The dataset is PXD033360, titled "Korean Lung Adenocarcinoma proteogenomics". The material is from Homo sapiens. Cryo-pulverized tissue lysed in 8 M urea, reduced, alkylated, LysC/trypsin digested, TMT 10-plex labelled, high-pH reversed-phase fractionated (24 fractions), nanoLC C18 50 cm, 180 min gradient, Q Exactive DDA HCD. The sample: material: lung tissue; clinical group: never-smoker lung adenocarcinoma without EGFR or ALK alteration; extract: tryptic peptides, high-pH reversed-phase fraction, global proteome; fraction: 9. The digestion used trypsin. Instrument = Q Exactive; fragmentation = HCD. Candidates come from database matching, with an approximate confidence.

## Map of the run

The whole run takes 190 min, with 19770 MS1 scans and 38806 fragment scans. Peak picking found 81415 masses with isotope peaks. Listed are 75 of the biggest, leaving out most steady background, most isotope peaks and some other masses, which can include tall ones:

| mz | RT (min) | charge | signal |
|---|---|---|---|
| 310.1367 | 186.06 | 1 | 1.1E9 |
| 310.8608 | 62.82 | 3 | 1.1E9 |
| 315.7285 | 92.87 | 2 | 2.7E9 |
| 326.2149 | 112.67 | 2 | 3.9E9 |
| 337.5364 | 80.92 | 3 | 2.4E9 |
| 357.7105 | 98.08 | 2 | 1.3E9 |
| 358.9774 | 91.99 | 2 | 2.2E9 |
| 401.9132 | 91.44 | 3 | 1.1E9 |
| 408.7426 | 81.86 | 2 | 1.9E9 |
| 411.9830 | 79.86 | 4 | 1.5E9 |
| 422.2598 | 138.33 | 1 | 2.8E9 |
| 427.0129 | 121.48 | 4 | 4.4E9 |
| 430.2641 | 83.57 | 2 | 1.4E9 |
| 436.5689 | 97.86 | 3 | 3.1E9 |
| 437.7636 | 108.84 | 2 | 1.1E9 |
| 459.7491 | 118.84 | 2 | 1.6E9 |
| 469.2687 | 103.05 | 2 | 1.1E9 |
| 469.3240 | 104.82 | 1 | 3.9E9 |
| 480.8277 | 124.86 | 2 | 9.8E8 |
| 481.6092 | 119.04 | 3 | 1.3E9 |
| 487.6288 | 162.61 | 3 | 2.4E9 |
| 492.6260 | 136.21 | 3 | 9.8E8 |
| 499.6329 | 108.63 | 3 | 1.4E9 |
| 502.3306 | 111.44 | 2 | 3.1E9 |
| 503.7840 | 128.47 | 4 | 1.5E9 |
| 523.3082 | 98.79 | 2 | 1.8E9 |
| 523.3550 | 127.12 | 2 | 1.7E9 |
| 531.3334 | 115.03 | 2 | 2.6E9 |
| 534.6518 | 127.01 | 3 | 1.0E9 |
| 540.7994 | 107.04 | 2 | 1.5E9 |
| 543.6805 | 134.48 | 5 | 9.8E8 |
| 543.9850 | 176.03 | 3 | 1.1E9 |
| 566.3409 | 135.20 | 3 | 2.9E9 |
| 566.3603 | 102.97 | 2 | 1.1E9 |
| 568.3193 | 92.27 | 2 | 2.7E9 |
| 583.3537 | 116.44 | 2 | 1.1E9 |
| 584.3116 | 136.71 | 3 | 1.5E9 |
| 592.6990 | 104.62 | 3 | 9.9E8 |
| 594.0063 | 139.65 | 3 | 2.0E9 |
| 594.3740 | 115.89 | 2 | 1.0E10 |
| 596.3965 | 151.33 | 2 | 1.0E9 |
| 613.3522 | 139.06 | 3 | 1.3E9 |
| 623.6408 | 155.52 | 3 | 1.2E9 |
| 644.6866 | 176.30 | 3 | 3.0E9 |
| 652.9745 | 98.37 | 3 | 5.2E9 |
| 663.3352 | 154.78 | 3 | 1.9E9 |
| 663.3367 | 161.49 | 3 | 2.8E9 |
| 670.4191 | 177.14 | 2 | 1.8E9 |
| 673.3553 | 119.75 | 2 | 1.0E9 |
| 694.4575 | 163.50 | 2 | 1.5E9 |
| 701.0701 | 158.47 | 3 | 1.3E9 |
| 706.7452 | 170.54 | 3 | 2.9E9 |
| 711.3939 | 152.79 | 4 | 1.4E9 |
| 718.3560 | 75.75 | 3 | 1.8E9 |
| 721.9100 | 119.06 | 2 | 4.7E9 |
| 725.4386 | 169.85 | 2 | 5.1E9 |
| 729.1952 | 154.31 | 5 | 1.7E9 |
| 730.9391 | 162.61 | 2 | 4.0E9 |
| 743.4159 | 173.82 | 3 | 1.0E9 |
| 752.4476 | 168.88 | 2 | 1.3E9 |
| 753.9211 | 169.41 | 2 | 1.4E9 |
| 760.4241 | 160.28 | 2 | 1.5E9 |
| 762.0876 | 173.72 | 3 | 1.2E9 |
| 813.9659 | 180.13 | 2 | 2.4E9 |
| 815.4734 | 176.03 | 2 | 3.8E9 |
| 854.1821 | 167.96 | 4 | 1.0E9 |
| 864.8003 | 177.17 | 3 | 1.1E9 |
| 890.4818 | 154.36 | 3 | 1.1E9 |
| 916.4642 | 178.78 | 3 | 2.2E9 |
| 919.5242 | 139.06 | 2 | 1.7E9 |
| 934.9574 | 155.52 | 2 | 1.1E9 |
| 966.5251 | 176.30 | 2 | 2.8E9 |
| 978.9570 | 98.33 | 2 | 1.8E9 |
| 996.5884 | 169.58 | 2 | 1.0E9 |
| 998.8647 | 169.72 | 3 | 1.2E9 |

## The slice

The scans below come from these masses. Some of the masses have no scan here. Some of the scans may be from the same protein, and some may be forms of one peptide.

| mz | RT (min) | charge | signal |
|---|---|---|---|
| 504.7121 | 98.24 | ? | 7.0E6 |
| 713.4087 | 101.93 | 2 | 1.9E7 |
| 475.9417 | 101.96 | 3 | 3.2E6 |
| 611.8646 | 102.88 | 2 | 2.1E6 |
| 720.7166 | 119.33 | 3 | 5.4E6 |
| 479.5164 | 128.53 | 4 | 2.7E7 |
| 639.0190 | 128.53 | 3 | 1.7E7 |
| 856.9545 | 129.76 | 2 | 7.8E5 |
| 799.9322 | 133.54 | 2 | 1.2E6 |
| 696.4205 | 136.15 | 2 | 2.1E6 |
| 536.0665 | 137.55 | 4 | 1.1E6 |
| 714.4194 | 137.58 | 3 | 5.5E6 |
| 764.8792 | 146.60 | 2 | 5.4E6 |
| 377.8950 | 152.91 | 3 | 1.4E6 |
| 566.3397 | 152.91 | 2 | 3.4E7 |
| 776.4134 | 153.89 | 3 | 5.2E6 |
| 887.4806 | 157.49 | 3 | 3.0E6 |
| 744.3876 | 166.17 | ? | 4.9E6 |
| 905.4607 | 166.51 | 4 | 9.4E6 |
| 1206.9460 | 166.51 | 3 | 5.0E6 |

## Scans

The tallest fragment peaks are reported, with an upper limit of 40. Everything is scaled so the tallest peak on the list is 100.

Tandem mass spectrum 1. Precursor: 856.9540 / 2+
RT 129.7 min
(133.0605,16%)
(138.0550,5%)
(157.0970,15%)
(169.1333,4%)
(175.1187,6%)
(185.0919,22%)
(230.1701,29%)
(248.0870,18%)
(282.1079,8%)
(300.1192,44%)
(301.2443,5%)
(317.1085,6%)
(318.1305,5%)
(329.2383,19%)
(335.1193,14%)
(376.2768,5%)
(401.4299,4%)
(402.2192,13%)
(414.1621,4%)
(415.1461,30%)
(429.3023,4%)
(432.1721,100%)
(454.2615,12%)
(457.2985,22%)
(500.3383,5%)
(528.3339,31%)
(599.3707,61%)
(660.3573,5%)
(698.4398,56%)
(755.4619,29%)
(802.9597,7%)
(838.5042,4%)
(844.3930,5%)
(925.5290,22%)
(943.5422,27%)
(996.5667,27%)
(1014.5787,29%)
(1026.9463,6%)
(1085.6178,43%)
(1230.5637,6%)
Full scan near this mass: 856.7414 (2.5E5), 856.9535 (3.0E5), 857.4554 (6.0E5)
Call: [+229.1629]-VQAAVGTSAAPVPSDN
Probability correct: 99%
Source protein: Apolipoprotein E (APOE, P02649)
Assignments: 133.06 -> y1, 157.10 -> int VG, 185.09 -> int PS, 230.17 -> cleaved tag, 248.09 -> y2, 282.11 -> int PSD-18, 300.12 -> int PSD, 301.24 -> a1, 317.11 -> y3-18, 329.24 -> b1, 335.12 -> y3, 414.16 -> y4-18, 415.15 -> y4-17, 429.30 -> a2, 432.17 -> y4, 457.30 -> b2, 500.34 -> a3, 528.33 -> b3, 599.37 -> b4, 698.44 -> b5, 755.46 -> b6, 838.50 -> b7-18, 925.53 -> b8-18, 943.54 -> b8, 996.57 -> b9-18, 1014.58 -> b9, 1085.62 -> b10

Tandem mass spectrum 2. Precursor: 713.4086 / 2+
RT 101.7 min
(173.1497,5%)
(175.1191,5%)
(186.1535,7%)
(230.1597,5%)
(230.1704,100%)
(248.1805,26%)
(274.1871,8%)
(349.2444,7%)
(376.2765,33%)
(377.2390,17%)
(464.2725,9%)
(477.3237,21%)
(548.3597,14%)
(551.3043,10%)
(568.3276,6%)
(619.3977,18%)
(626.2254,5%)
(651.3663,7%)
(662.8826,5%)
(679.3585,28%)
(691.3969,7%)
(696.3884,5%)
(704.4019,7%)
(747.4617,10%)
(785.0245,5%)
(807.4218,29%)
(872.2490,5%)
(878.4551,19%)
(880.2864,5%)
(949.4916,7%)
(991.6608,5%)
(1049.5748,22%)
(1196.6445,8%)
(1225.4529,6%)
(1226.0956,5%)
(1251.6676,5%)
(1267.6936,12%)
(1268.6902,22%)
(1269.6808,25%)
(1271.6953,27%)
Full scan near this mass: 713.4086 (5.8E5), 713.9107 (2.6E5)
Call: [+229.1629]-FSSQQAATK[+229.1629]
Probability correct: 99%
Source protein: PC4 and SFRS1-interacting protein (PSIP1, O75475)
Assignments: 230.17 -> cleaved tag, 349.24 -> a1, 376.28 -> y1, 377.24 -> b1, 464.27 -> b2, 477.32 -> y2, 548.36 -> y3, 551.30 -> b3, 619.40 -> y4, 651.37 -> a4, 679.36 -> b4, 704.40 -> parent-18^2, 747.46 -> y5, 807.42 -> b5, 878.46 -> b6, 949.49 -> b7, 1049.57 -> y8

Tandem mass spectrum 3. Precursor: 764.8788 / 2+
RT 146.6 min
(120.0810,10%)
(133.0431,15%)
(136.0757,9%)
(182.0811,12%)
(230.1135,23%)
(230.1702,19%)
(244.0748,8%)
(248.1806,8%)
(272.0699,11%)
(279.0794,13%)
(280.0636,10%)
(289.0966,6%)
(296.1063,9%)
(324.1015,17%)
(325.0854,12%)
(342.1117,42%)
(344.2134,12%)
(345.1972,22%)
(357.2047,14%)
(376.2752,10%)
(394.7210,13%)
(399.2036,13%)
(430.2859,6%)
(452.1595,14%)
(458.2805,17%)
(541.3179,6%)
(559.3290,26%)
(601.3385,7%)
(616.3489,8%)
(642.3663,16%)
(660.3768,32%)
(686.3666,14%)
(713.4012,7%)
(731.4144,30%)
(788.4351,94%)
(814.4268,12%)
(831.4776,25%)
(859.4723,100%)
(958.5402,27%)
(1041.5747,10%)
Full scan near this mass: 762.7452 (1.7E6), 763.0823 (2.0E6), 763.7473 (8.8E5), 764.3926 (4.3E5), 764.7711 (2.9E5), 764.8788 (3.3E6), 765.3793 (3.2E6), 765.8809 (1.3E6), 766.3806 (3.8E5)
Call: [+229.1629]-DLTTAGAVTQC[+57.0215]Y
Probability correct: 99%
Source protein: Large ribosomal subunit protein eL20 (RPL18A, Q02543)
Assignments: 133.04 -> imm(C(cam)), 136.08 -> imm(Y), 182.08 -> y1, 230.11 -> int TQ, 230.17 -> cleaved tag, 289.10 -> int QC[+57.0215], 324.10 -> y2-18, 342.11 -> y2, 345.20 -> b1, 430.29 -> a2, 452.16 -> y3-18, 458.28 -> b2, 541.32 -> b3-18, 559.33 -> b3, 642.37 -> b4-18, 660.38 -> b4, 713.40 -> b5-18, 731.41 -> b5, 788.44 -> b6, 831.48 -> a7, 859.47 -> b7, 958.54 -> b8, 1041.57 -> b9-18

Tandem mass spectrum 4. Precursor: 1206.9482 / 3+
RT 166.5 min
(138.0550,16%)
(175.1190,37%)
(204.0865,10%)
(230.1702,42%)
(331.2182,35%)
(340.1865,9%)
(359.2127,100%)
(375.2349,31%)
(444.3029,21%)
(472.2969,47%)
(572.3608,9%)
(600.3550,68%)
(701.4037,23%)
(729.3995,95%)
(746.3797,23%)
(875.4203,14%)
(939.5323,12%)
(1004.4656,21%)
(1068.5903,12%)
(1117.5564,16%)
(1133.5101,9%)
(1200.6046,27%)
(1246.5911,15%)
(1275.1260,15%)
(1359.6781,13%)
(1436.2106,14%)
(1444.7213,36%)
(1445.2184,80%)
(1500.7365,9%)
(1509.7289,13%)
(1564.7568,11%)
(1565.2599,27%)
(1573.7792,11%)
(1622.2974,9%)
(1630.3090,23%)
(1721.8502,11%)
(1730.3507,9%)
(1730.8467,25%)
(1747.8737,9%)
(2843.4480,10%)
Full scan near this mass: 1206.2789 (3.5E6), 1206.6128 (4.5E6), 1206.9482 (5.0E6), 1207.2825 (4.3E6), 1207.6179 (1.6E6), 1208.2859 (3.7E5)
Call: [+229.1629]-EIQEPLESVEVNQETFRLLEEENQESLR at M+2
Probability correct: 99%
Source protein: Nestin (NES, P48681)
Assignments: 175.12 -> y1, 230.17 -> cleaved tag, 331.22 -> a1, 340.19 -> int EPL, 359.21 -> b1, 375.23 -> y3, 444.30 -> a2, 472.30 -> b2, 572.36 -> a3, 600.36 -> b3, 701.40 -> a4, 729.40 -> b4, 746.38 -> y6, 875.42 -> y7, 939.53 -> b6, 1004.47 -> y8, 1117.56 -> y18^2, 1133.51 -> y9, 1200.60 -> parent-17^3, 1246.59 -> y10, 1275.13 -> y21^2, 1359.68 -> y11, 1444.72 -> y24^2, 1445.22 -> y24^2 13C, 1500.74 -> y25-17^2, 1564.76 -> y26-17^2, 1565.26 -> y26-17^2 13C, 1721.85 -> b27^2

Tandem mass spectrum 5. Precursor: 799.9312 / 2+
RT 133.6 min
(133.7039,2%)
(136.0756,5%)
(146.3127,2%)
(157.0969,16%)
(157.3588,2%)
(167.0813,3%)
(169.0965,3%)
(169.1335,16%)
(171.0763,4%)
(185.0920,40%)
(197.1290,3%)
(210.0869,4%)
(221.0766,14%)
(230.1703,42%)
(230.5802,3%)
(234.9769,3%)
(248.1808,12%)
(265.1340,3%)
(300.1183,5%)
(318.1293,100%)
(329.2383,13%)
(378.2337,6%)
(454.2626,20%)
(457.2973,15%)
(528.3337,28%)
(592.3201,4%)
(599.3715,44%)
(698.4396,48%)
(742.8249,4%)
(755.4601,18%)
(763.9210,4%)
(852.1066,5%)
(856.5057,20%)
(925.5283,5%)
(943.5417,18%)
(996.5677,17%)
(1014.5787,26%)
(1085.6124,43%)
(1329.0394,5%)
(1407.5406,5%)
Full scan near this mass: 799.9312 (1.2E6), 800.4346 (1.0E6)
Compared with scan 1, this peptide measures about 114.05 Da lighter. Recurring here: scan 1's b2, b3, b4, b5, b6, b8, b9 and b10. Moved by the same mass: that scan's y3 to 221.08 (y2 here), y4 to 318.13 (y3 here).
Call: [+229.1629]-VQAAVGTSAAPVPSD
Probability correct: 99%
Source protein: Apolipoprotein E (APOE, P02649)
Assignments: 157.10 -> int VG, 167.08 -> int PS-18, 169.10 -> int AP, 169.13 -> int PV-28, 185.09 -> int PS, 197.13 -> int PV, 221.08 -> y2, 230.17 -> cleaved tag, 300.12 -> y3-18, 318.13 -> y3, 329.24 -> b1, 457.30 -> b2, 528.33 -> b3, 599.37 -> b4, 698.44 -> b5, 755.46 -> b6, 856.51 -> b7, 925.53 -> b8-18, 943.54 -> b8, 996.57 -> b9-18, 1014.58 -> b9, 1085.61 -> b10

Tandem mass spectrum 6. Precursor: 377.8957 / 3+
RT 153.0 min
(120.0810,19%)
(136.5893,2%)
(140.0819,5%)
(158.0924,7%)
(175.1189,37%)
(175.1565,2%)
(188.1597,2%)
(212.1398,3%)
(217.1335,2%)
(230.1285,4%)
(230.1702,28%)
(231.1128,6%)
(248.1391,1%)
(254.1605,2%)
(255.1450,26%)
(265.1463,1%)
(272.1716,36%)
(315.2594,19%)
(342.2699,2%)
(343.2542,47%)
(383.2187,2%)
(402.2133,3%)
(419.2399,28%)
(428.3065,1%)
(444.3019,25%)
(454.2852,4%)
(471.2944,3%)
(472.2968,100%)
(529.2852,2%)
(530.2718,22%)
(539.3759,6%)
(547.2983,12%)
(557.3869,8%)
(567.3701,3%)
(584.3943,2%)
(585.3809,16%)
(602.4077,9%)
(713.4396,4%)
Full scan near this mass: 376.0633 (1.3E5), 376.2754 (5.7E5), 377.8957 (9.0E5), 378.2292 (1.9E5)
Call: [+229.1629]-LELQFPR
Probability correct: 99%
Source protein: Nestin (NES, P48681)
Assignments: 120.08 -> imm(F), 136.59 -> y2^2, 158.09 -> y1-17, 175.12 -> y1, 230.17 -> cleaved tag, 254.16 -> y2-18, 255.15 -> y2-17, 272.17 -> y2, 315.26 -> a1, 343.25 -> b1, 402.21 -> y3-17, 419.24 -> y3, 444.30 -> a2, 454.29 -> b2-18, 472.30 -> b2, 529.29 -> y4-18, 530.27 -> y4-17, 547.30 -> y4, 557.39 -> a3, 567.37 -> b3-18, 585.38 -> b3, 713.44 -> b4

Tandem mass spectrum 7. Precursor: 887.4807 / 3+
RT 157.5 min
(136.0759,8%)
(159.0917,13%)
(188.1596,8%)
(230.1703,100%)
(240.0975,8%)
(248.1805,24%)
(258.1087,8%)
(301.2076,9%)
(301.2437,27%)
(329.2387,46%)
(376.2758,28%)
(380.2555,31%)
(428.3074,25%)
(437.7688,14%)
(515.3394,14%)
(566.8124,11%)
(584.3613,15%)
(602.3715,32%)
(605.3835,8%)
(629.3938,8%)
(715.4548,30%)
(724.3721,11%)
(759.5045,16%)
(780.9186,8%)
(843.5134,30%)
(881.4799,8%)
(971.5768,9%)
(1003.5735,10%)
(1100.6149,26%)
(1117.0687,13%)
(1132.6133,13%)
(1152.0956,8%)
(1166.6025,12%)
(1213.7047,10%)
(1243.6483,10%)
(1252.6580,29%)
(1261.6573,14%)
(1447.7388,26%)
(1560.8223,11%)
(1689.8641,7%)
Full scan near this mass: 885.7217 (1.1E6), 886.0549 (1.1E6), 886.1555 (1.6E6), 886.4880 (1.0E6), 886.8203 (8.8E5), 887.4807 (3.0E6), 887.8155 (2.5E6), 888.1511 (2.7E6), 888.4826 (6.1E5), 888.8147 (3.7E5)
Call: [+229.1629]-VVSSLQQEIWEEEDLNRK[+229.1629]
Probability correct: 99%
Source protein: Nestin (NES, P48681)
Assignments: 159.09 -> imm(W), 230.17 -> cleaved tag, 240.10 -> int QE-18, 258.11 -> int QE, 301.24 -> a1, 329.24 -> b1, 376.28 -> y1, 380.26 -> y4^2, 428.31 -> b2, 437.77 -> y5^2, 515.34 -> b3, 566.81 -> y7^2, 584.36 -> b4-18, 602.37 -> b4, 629.39 -> y3-17, 715.45 -> b5, 724.37 -> y9^2, 759.50 -> y4, 780.92 -> y10^2, 843.51 -> b6, 881.48 -> parent-18^3, 971.58 -> b7, 1003.57 -> y6, 1100.61 -> b8, 1117.07 -> y16^2, 1132.61 -> y7, 1166.60 -> y17^2, 1213.70 -> b9, 1243.65 -> y8-18, 1261.66 -> y8, 1447.74 -> y9, 1560.82 -> y10, 1689.86 -> y11

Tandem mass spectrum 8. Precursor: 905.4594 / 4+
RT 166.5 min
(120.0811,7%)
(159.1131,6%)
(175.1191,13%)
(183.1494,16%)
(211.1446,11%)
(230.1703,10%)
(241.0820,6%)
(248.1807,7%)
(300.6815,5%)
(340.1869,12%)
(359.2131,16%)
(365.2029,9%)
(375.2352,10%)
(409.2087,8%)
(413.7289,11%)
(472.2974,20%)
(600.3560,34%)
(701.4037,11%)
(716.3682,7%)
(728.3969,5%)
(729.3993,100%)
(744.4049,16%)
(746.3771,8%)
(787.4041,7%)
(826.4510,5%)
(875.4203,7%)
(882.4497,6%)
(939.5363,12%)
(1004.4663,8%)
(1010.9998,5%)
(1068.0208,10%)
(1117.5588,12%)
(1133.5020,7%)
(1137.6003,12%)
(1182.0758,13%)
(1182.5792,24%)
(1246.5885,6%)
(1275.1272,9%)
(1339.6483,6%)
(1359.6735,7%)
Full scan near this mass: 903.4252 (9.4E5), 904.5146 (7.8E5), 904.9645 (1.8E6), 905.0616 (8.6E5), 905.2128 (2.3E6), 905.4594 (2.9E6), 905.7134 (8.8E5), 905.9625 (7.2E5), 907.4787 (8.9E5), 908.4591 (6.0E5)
Call: [+229.1629]-EIQEPLESVEVNQETFRLLEEENQESLR at M+2
Probability correct: 99%
Source protein: Nestin (NES, P48681)
Assignments: 120.08 -> imm(F), 175.12 -> y1, 183.15 -> int PL-28, 211.14 -> int PL, 230.17 -> cleaved tag, 340.19 -> int EPL, 359.21 -> b1, 375.24 -> y3, 472.30 -> b2, 600.36 -> b3, 701.40 -> a4, 729.40 -> b4, 746.38 -> y6, 826.45 -> b5, 875.42 -> y7, 882.45 -> y14^2, 939.54 -> b6, 1004.47 -> y8, 1011.00 -> y16^2, 1068.02 -> y17^2, 1117.56 -> y18^2, 1133.50 -> y9, 1137.60 -> b8-18, 1182.08 -> y19^2, 1182.58 -> y19^2 13C, 1246.59 -> y10, 1275.13 -> y21^2, 1339.65 -> y22^2, 1359.67 -> y11

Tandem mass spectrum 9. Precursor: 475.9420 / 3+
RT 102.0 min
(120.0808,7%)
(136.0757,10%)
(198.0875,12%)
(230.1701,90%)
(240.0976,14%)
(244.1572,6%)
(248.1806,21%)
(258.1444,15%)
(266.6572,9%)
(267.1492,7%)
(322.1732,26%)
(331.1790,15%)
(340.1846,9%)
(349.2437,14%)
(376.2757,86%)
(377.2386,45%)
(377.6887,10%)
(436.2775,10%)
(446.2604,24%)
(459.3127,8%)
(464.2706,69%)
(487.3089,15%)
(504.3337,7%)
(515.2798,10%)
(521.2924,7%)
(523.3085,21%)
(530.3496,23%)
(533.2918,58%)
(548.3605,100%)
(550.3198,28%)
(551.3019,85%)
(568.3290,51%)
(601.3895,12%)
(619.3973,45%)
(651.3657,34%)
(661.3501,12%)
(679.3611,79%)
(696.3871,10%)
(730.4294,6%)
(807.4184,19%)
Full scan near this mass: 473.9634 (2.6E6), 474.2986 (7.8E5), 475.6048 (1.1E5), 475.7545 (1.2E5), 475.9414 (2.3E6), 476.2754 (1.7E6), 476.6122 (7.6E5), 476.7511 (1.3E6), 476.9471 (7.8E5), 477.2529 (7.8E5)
Same neutral mass as scan 2, at another charge and at about the same time. Shared peaks include scan 2's b1, b2, b3, b4, b5, y1, y3 and y4.
Call: [+229.1629]-FSSQQAATK[+229.1629]
Probability correct: 99%
Source protein: PC4 and SFRS1-interacting protein (PSIP1, O75475)
Assignments: 120.08 -> imm(F), 230.17 -> cleaved tag, 349.24 -> a1, 376.28 -> y1, 377.24 -> b1, 436.28 -> a2, 446.26 -> b2-18, 459.31 -> y2-18, 464.27 -> b2, 523.31 -> a3, 530.35 -> y3-18, 533.29 -> b3-18, 548.36 -> y3, 551.30 -> b3, 601.39 -> y4-18, 619.40 -> y4, 651.37 -> a4, 661.35 -> b4-18, 679.36 -> b4, 730.43 -> y5-17, 807.42 -> b5

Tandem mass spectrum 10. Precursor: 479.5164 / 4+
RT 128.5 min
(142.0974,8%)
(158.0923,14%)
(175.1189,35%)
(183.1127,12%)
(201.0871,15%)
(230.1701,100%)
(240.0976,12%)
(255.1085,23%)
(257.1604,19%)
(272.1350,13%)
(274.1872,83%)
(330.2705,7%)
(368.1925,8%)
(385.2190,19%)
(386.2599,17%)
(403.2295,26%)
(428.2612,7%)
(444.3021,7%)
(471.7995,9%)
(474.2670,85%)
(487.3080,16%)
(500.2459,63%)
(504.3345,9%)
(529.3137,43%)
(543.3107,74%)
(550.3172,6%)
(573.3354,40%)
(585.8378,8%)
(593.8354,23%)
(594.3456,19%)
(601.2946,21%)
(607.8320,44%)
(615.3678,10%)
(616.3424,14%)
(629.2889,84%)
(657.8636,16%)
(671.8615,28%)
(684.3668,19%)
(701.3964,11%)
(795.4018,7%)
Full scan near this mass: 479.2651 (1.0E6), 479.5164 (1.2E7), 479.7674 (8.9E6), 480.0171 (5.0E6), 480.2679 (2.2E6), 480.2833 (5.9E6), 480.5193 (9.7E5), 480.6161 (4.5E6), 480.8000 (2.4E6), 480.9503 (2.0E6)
Call: DRLDEVK[+229.1629]EQVAEVR
Probability correct: 99%
Source protein: Apolipoprotein E (APOE, P02649)
Assignments: 158.09 -> y1-17, 175.12 -> y1, 201.09 -> int AE, 230.17 -> cleaved tag, 255.11 -> b2-17, 257.16 -> y2-17, 272.14 -> b2, 274.19 -> y2, 368.19 -> b3-17, 385.22 -> b3, 403.23 -> y3, 474.27 -> y4, 487.31 -> int K[+229.1629]E, 500.25 -> b4, 543.31 -> b7^2, 573.34 -> y5, 585.84 -> y8-17^2, 594.35 -> y8^2, 601.29 -> a5, 607.83 -> b8^2, 615.37 -> int K[+229.1629]EQ, 629.29 -> b5, 671.86 -> b9^2, 684.37 -> y6-17, 701.40 -> y6

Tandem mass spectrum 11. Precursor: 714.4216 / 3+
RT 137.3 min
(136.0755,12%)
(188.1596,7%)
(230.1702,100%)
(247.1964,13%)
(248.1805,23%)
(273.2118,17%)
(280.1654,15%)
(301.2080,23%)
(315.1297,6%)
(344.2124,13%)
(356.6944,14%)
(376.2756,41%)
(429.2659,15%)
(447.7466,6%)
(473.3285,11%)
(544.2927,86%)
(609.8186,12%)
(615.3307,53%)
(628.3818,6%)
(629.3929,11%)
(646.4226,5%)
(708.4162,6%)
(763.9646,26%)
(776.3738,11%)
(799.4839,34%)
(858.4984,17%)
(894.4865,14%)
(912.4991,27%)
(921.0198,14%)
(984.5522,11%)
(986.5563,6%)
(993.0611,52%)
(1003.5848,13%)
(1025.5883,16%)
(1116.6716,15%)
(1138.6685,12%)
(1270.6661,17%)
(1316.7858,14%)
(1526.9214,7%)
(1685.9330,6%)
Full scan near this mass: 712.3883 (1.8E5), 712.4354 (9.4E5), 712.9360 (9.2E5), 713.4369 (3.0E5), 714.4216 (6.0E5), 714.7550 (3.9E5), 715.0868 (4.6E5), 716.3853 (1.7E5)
Call: [+229.1629]-AQDAPLSLLQTQGGRK[+229.1629]
Probability correct: 99%
Source protein: Nestin (NES, P48681)
Assignments: 230.17 -> cleaved tag, 273.21 -> a1, 301.21 -> b1, 315.13 -> int QDA, 376.28 -> y1, 429.27 -> b2, 544.29 -> b3, 615.33 -> b4, 629.39 -> y4-17, 646.42 -> y4, 708.42 -> parent-18^3, 763.96 -> y12^2, 799.48 -> y13^2, 858.50 -> y6-17, 894.49 -> b7-18, 912.50 -> b7, 921.02 -> y15^2, 986.56 -> y7-17, 1003.58 -> y7, 1025.59 -> b8, 1116.67 -> y8, 1138.67 -> b9, 1316.79 -> y10, 1526.92 -> y12

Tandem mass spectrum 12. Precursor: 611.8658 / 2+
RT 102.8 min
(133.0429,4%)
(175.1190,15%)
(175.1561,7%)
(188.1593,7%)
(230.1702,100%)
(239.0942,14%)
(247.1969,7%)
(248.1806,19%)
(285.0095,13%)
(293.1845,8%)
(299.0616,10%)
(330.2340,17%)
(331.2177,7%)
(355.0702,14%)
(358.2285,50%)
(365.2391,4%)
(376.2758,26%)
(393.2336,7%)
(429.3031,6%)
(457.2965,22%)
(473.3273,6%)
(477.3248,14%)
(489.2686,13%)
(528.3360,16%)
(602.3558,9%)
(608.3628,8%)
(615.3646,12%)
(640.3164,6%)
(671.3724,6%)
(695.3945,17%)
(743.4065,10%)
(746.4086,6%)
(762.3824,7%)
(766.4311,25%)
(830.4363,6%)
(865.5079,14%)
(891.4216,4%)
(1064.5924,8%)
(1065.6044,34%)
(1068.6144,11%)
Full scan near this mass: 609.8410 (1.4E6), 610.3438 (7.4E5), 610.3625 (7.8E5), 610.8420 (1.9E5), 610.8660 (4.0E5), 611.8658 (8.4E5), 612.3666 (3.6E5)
Call: [+229.1629]-QVASMTK[+229.1629]
Probability correct: 99%
Source protein: Fatty acid-binding protein, heart (FABP3, P05413)
Assignments: 230.17 -> cleaved tag, 330.23 -> a1, 358.23 -> b1, 376.28 -> y1, 429.30 -> a2, 457.30 -> b2, 477.32 -> y2, 528.34 -> b3, 608.36 -> y3, 615.36 -> b4, 695.39 -> y4, 746.41 -> b5, 766.43 -> y5, 830.44 -> b6-17, 865.51 -> y6

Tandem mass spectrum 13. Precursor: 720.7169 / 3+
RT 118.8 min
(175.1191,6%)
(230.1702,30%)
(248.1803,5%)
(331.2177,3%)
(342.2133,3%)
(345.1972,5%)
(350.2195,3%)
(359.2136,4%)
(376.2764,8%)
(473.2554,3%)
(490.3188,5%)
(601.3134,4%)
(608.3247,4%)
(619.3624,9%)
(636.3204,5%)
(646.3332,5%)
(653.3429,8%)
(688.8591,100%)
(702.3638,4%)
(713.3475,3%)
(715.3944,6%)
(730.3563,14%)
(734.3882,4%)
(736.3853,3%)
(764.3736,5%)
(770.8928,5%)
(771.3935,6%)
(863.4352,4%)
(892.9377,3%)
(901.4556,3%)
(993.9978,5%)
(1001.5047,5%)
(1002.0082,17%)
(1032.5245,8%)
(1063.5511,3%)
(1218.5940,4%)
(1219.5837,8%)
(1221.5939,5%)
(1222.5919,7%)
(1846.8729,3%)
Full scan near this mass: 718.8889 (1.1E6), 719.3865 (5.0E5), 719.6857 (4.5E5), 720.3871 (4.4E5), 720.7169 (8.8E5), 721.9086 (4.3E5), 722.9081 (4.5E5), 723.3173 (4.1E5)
Call: [+229.1629]-ENQEPLRSLEDENK[+229.1629] at M+1
Probability correct: 99%
Source protein: Nestin (NES, P48681)
Assignments: 230.17 -> cleaved tag, 331.22 -> a1, 359.21 -> b1, 376.28 -> y1, 473.26 -> b2, 490.32 -> y2, 601.31 -> b3, 619.36 -> y3, 702.36 -> a4, 715.39 -> y10^2, 730.36 -> b4, 734.39 -> y4, 770.89 -> b11^2, 771.39 -> b11^2 13C, 863.44 -> y5, 1063.55 -> y7

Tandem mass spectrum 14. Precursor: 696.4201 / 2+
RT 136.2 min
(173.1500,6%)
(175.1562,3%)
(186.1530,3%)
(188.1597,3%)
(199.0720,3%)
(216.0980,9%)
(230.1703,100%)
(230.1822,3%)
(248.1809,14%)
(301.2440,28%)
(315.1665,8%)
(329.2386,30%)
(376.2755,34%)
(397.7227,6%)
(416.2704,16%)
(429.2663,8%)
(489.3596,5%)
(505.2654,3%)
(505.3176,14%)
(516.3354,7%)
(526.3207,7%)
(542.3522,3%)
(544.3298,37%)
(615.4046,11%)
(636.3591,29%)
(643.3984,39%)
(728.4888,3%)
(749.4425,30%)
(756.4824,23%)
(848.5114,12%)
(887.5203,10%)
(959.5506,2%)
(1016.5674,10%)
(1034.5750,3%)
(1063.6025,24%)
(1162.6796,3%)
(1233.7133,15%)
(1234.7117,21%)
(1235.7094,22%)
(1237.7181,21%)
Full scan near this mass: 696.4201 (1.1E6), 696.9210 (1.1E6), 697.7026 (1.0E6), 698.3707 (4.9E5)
Call: [+229.1629]-VSQVIMEK[+229.1629]
Probability correct: 99%
Source protein: PC4 and SFRS1-interacting protein (PSIP1, O75475)
Assignments: 216.10 -> int SQ, 230.17 -> cleaved tag, 301.24 -> a1, 315.17 -> int SQV, 329.24 -> b1, 376.28 -> y1, 416.27 -> b2, 505.32 -> y2, 516.34 -> a3, 526.32 -> b3-18, 544.33 -> b3, 615.40 -> a4, 636.36 -> y3, 643.40 -> b4, 728.49 -> a5, 749.44 -> y4, 756.48 -> b5, 848.51 -> y5, 887.52 -> b6, 959.55 -> y6-17, 1016.57 -> b7, 1063.60 -> y7

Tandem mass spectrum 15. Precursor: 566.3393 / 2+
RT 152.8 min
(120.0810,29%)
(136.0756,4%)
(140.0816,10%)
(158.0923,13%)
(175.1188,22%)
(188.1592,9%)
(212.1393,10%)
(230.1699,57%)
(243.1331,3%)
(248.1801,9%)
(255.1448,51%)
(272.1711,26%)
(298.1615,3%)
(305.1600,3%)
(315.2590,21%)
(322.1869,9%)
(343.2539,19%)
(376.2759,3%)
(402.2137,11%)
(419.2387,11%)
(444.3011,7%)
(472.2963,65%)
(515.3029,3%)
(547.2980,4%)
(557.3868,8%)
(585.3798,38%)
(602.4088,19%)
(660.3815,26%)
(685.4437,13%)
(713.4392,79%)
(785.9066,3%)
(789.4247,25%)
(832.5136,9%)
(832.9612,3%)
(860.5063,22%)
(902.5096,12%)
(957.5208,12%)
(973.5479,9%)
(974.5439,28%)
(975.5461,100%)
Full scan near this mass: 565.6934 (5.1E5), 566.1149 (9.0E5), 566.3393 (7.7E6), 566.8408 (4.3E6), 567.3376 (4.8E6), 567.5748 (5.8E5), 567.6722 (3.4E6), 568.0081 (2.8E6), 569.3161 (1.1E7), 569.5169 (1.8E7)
The same neutral mass as scan 6, at another charge and at about the same time. Recurring here: that scan's b1, b2, b3, b4, y1, y2, y3 and y4.
Call: [+229.1629]-LELQFPR
Probability correct: 99%
Source protein: Nestin (NES, P48681)
Assignments: 120.08 -> imm(F), 158.09 -> y1-17, 175.12 -> y1, 230.17 -> cleaved tag, 243.13 -> int EL, 255.14 -> y2-17, 272.17 -> y2, 315.26 -> a1, 343.25 -> b1, 402.21 -> y3-17, 419.24 -> y3, 444.30 -> a2, 472.30 -> b2, 547.30 -> y4, 557.39 -> a3, 585.38 -> b3, 660.38 -> y5, 685.44 -> a4, 713.44 -> b4, 789.42 -> y6, 832.51 -> a5, 860.51 -> b5

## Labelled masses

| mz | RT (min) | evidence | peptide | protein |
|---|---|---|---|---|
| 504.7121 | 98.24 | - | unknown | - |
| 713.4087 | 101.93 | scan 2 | [+229.1629]-FSSQQAATK[+229.1629] | PSIP1 |
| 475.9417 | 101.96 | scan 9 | [+229.1629]-FSSQQAATK[+229.1629] | PSIP1 |
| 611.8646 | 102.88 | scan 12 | [+229.1629]-QVASMTK[+229.1629] | FABP3 |
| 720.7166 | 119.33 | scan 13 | [+229.1629]-ENQEPLRSLEDENK[+229.1629] at M+1 | NES |
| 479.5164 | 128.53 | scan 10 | DRLDEVK[+229.1629]EQVAEVR | APOE |
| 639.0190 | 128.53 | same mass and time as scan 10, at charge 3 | DRLDEVK[+229.1629]EQVAEVR | APOE |
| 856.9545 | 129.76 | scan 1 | [+229.1629]-VQAAVGTSAAPVPSDN | APOE |
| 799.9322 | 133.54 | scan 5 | [+229.1629]-VQAAVGTSAAPVPSD | APOE |
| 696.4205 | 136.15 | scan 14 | [+229.1629]-VSQVIMEK[+229.1629] | PSIP1 |
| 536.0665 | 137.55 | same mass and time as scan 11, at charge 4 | [+229.1629]-AQDAPLSLLQTQGGRK[+229.1629] | NES |
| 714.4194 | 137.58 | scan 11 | [+229.1629]-AQDAPLSLLQTQGGRK[+229.1629] | NES |
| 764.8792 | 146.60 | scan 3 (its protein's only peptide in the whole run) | [+229.1629]-DLTTAGAVTQC[+57.0215]Y | RPL18A (rests on one peptide) |
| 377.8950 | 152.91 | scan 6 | [+229.1629]-LELQFPR | NES |
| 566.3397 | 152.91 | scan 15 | [+229.1629]-LELQFPR | NES |
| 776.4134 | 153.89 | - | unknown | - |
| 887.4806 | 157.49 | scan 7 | [+229.1629]-VVSSLQQEIWEEEDLNRK[+229.1629] | NES |
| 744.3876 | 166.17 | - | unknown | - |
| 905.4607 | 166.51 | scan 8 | [+229.1629]-EIQEPLESVEVNQETFRLLEEENQESLR at M+2 | NES |
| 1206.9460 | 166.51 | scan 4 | [+229.1629]-EIQEPLESVEVNQETFRLLEEENQESLR at M+2 | NES |

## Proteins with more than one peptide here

- Scans 1, 5 and 10: 3 peptides of Apolipoprotein E (APOE, P02649). These scans cover residues 245-258 and 301-316 of its 317 residues.
- Scans 2, 9 and 14: 2 peptides of PC4 and SFRS1-interacting protein (PSIP1, O75475). These scans cover residues 92-100 and 408-415 of its 530 residues.
- Scans 4, 6, 7, 8, 11, 13 and 15: 5 peptides of Nestin (NES, P48681). These scans cover residues 331-337, 407-422, 515-532, 695-708 and 866-893 of its 1621 residues.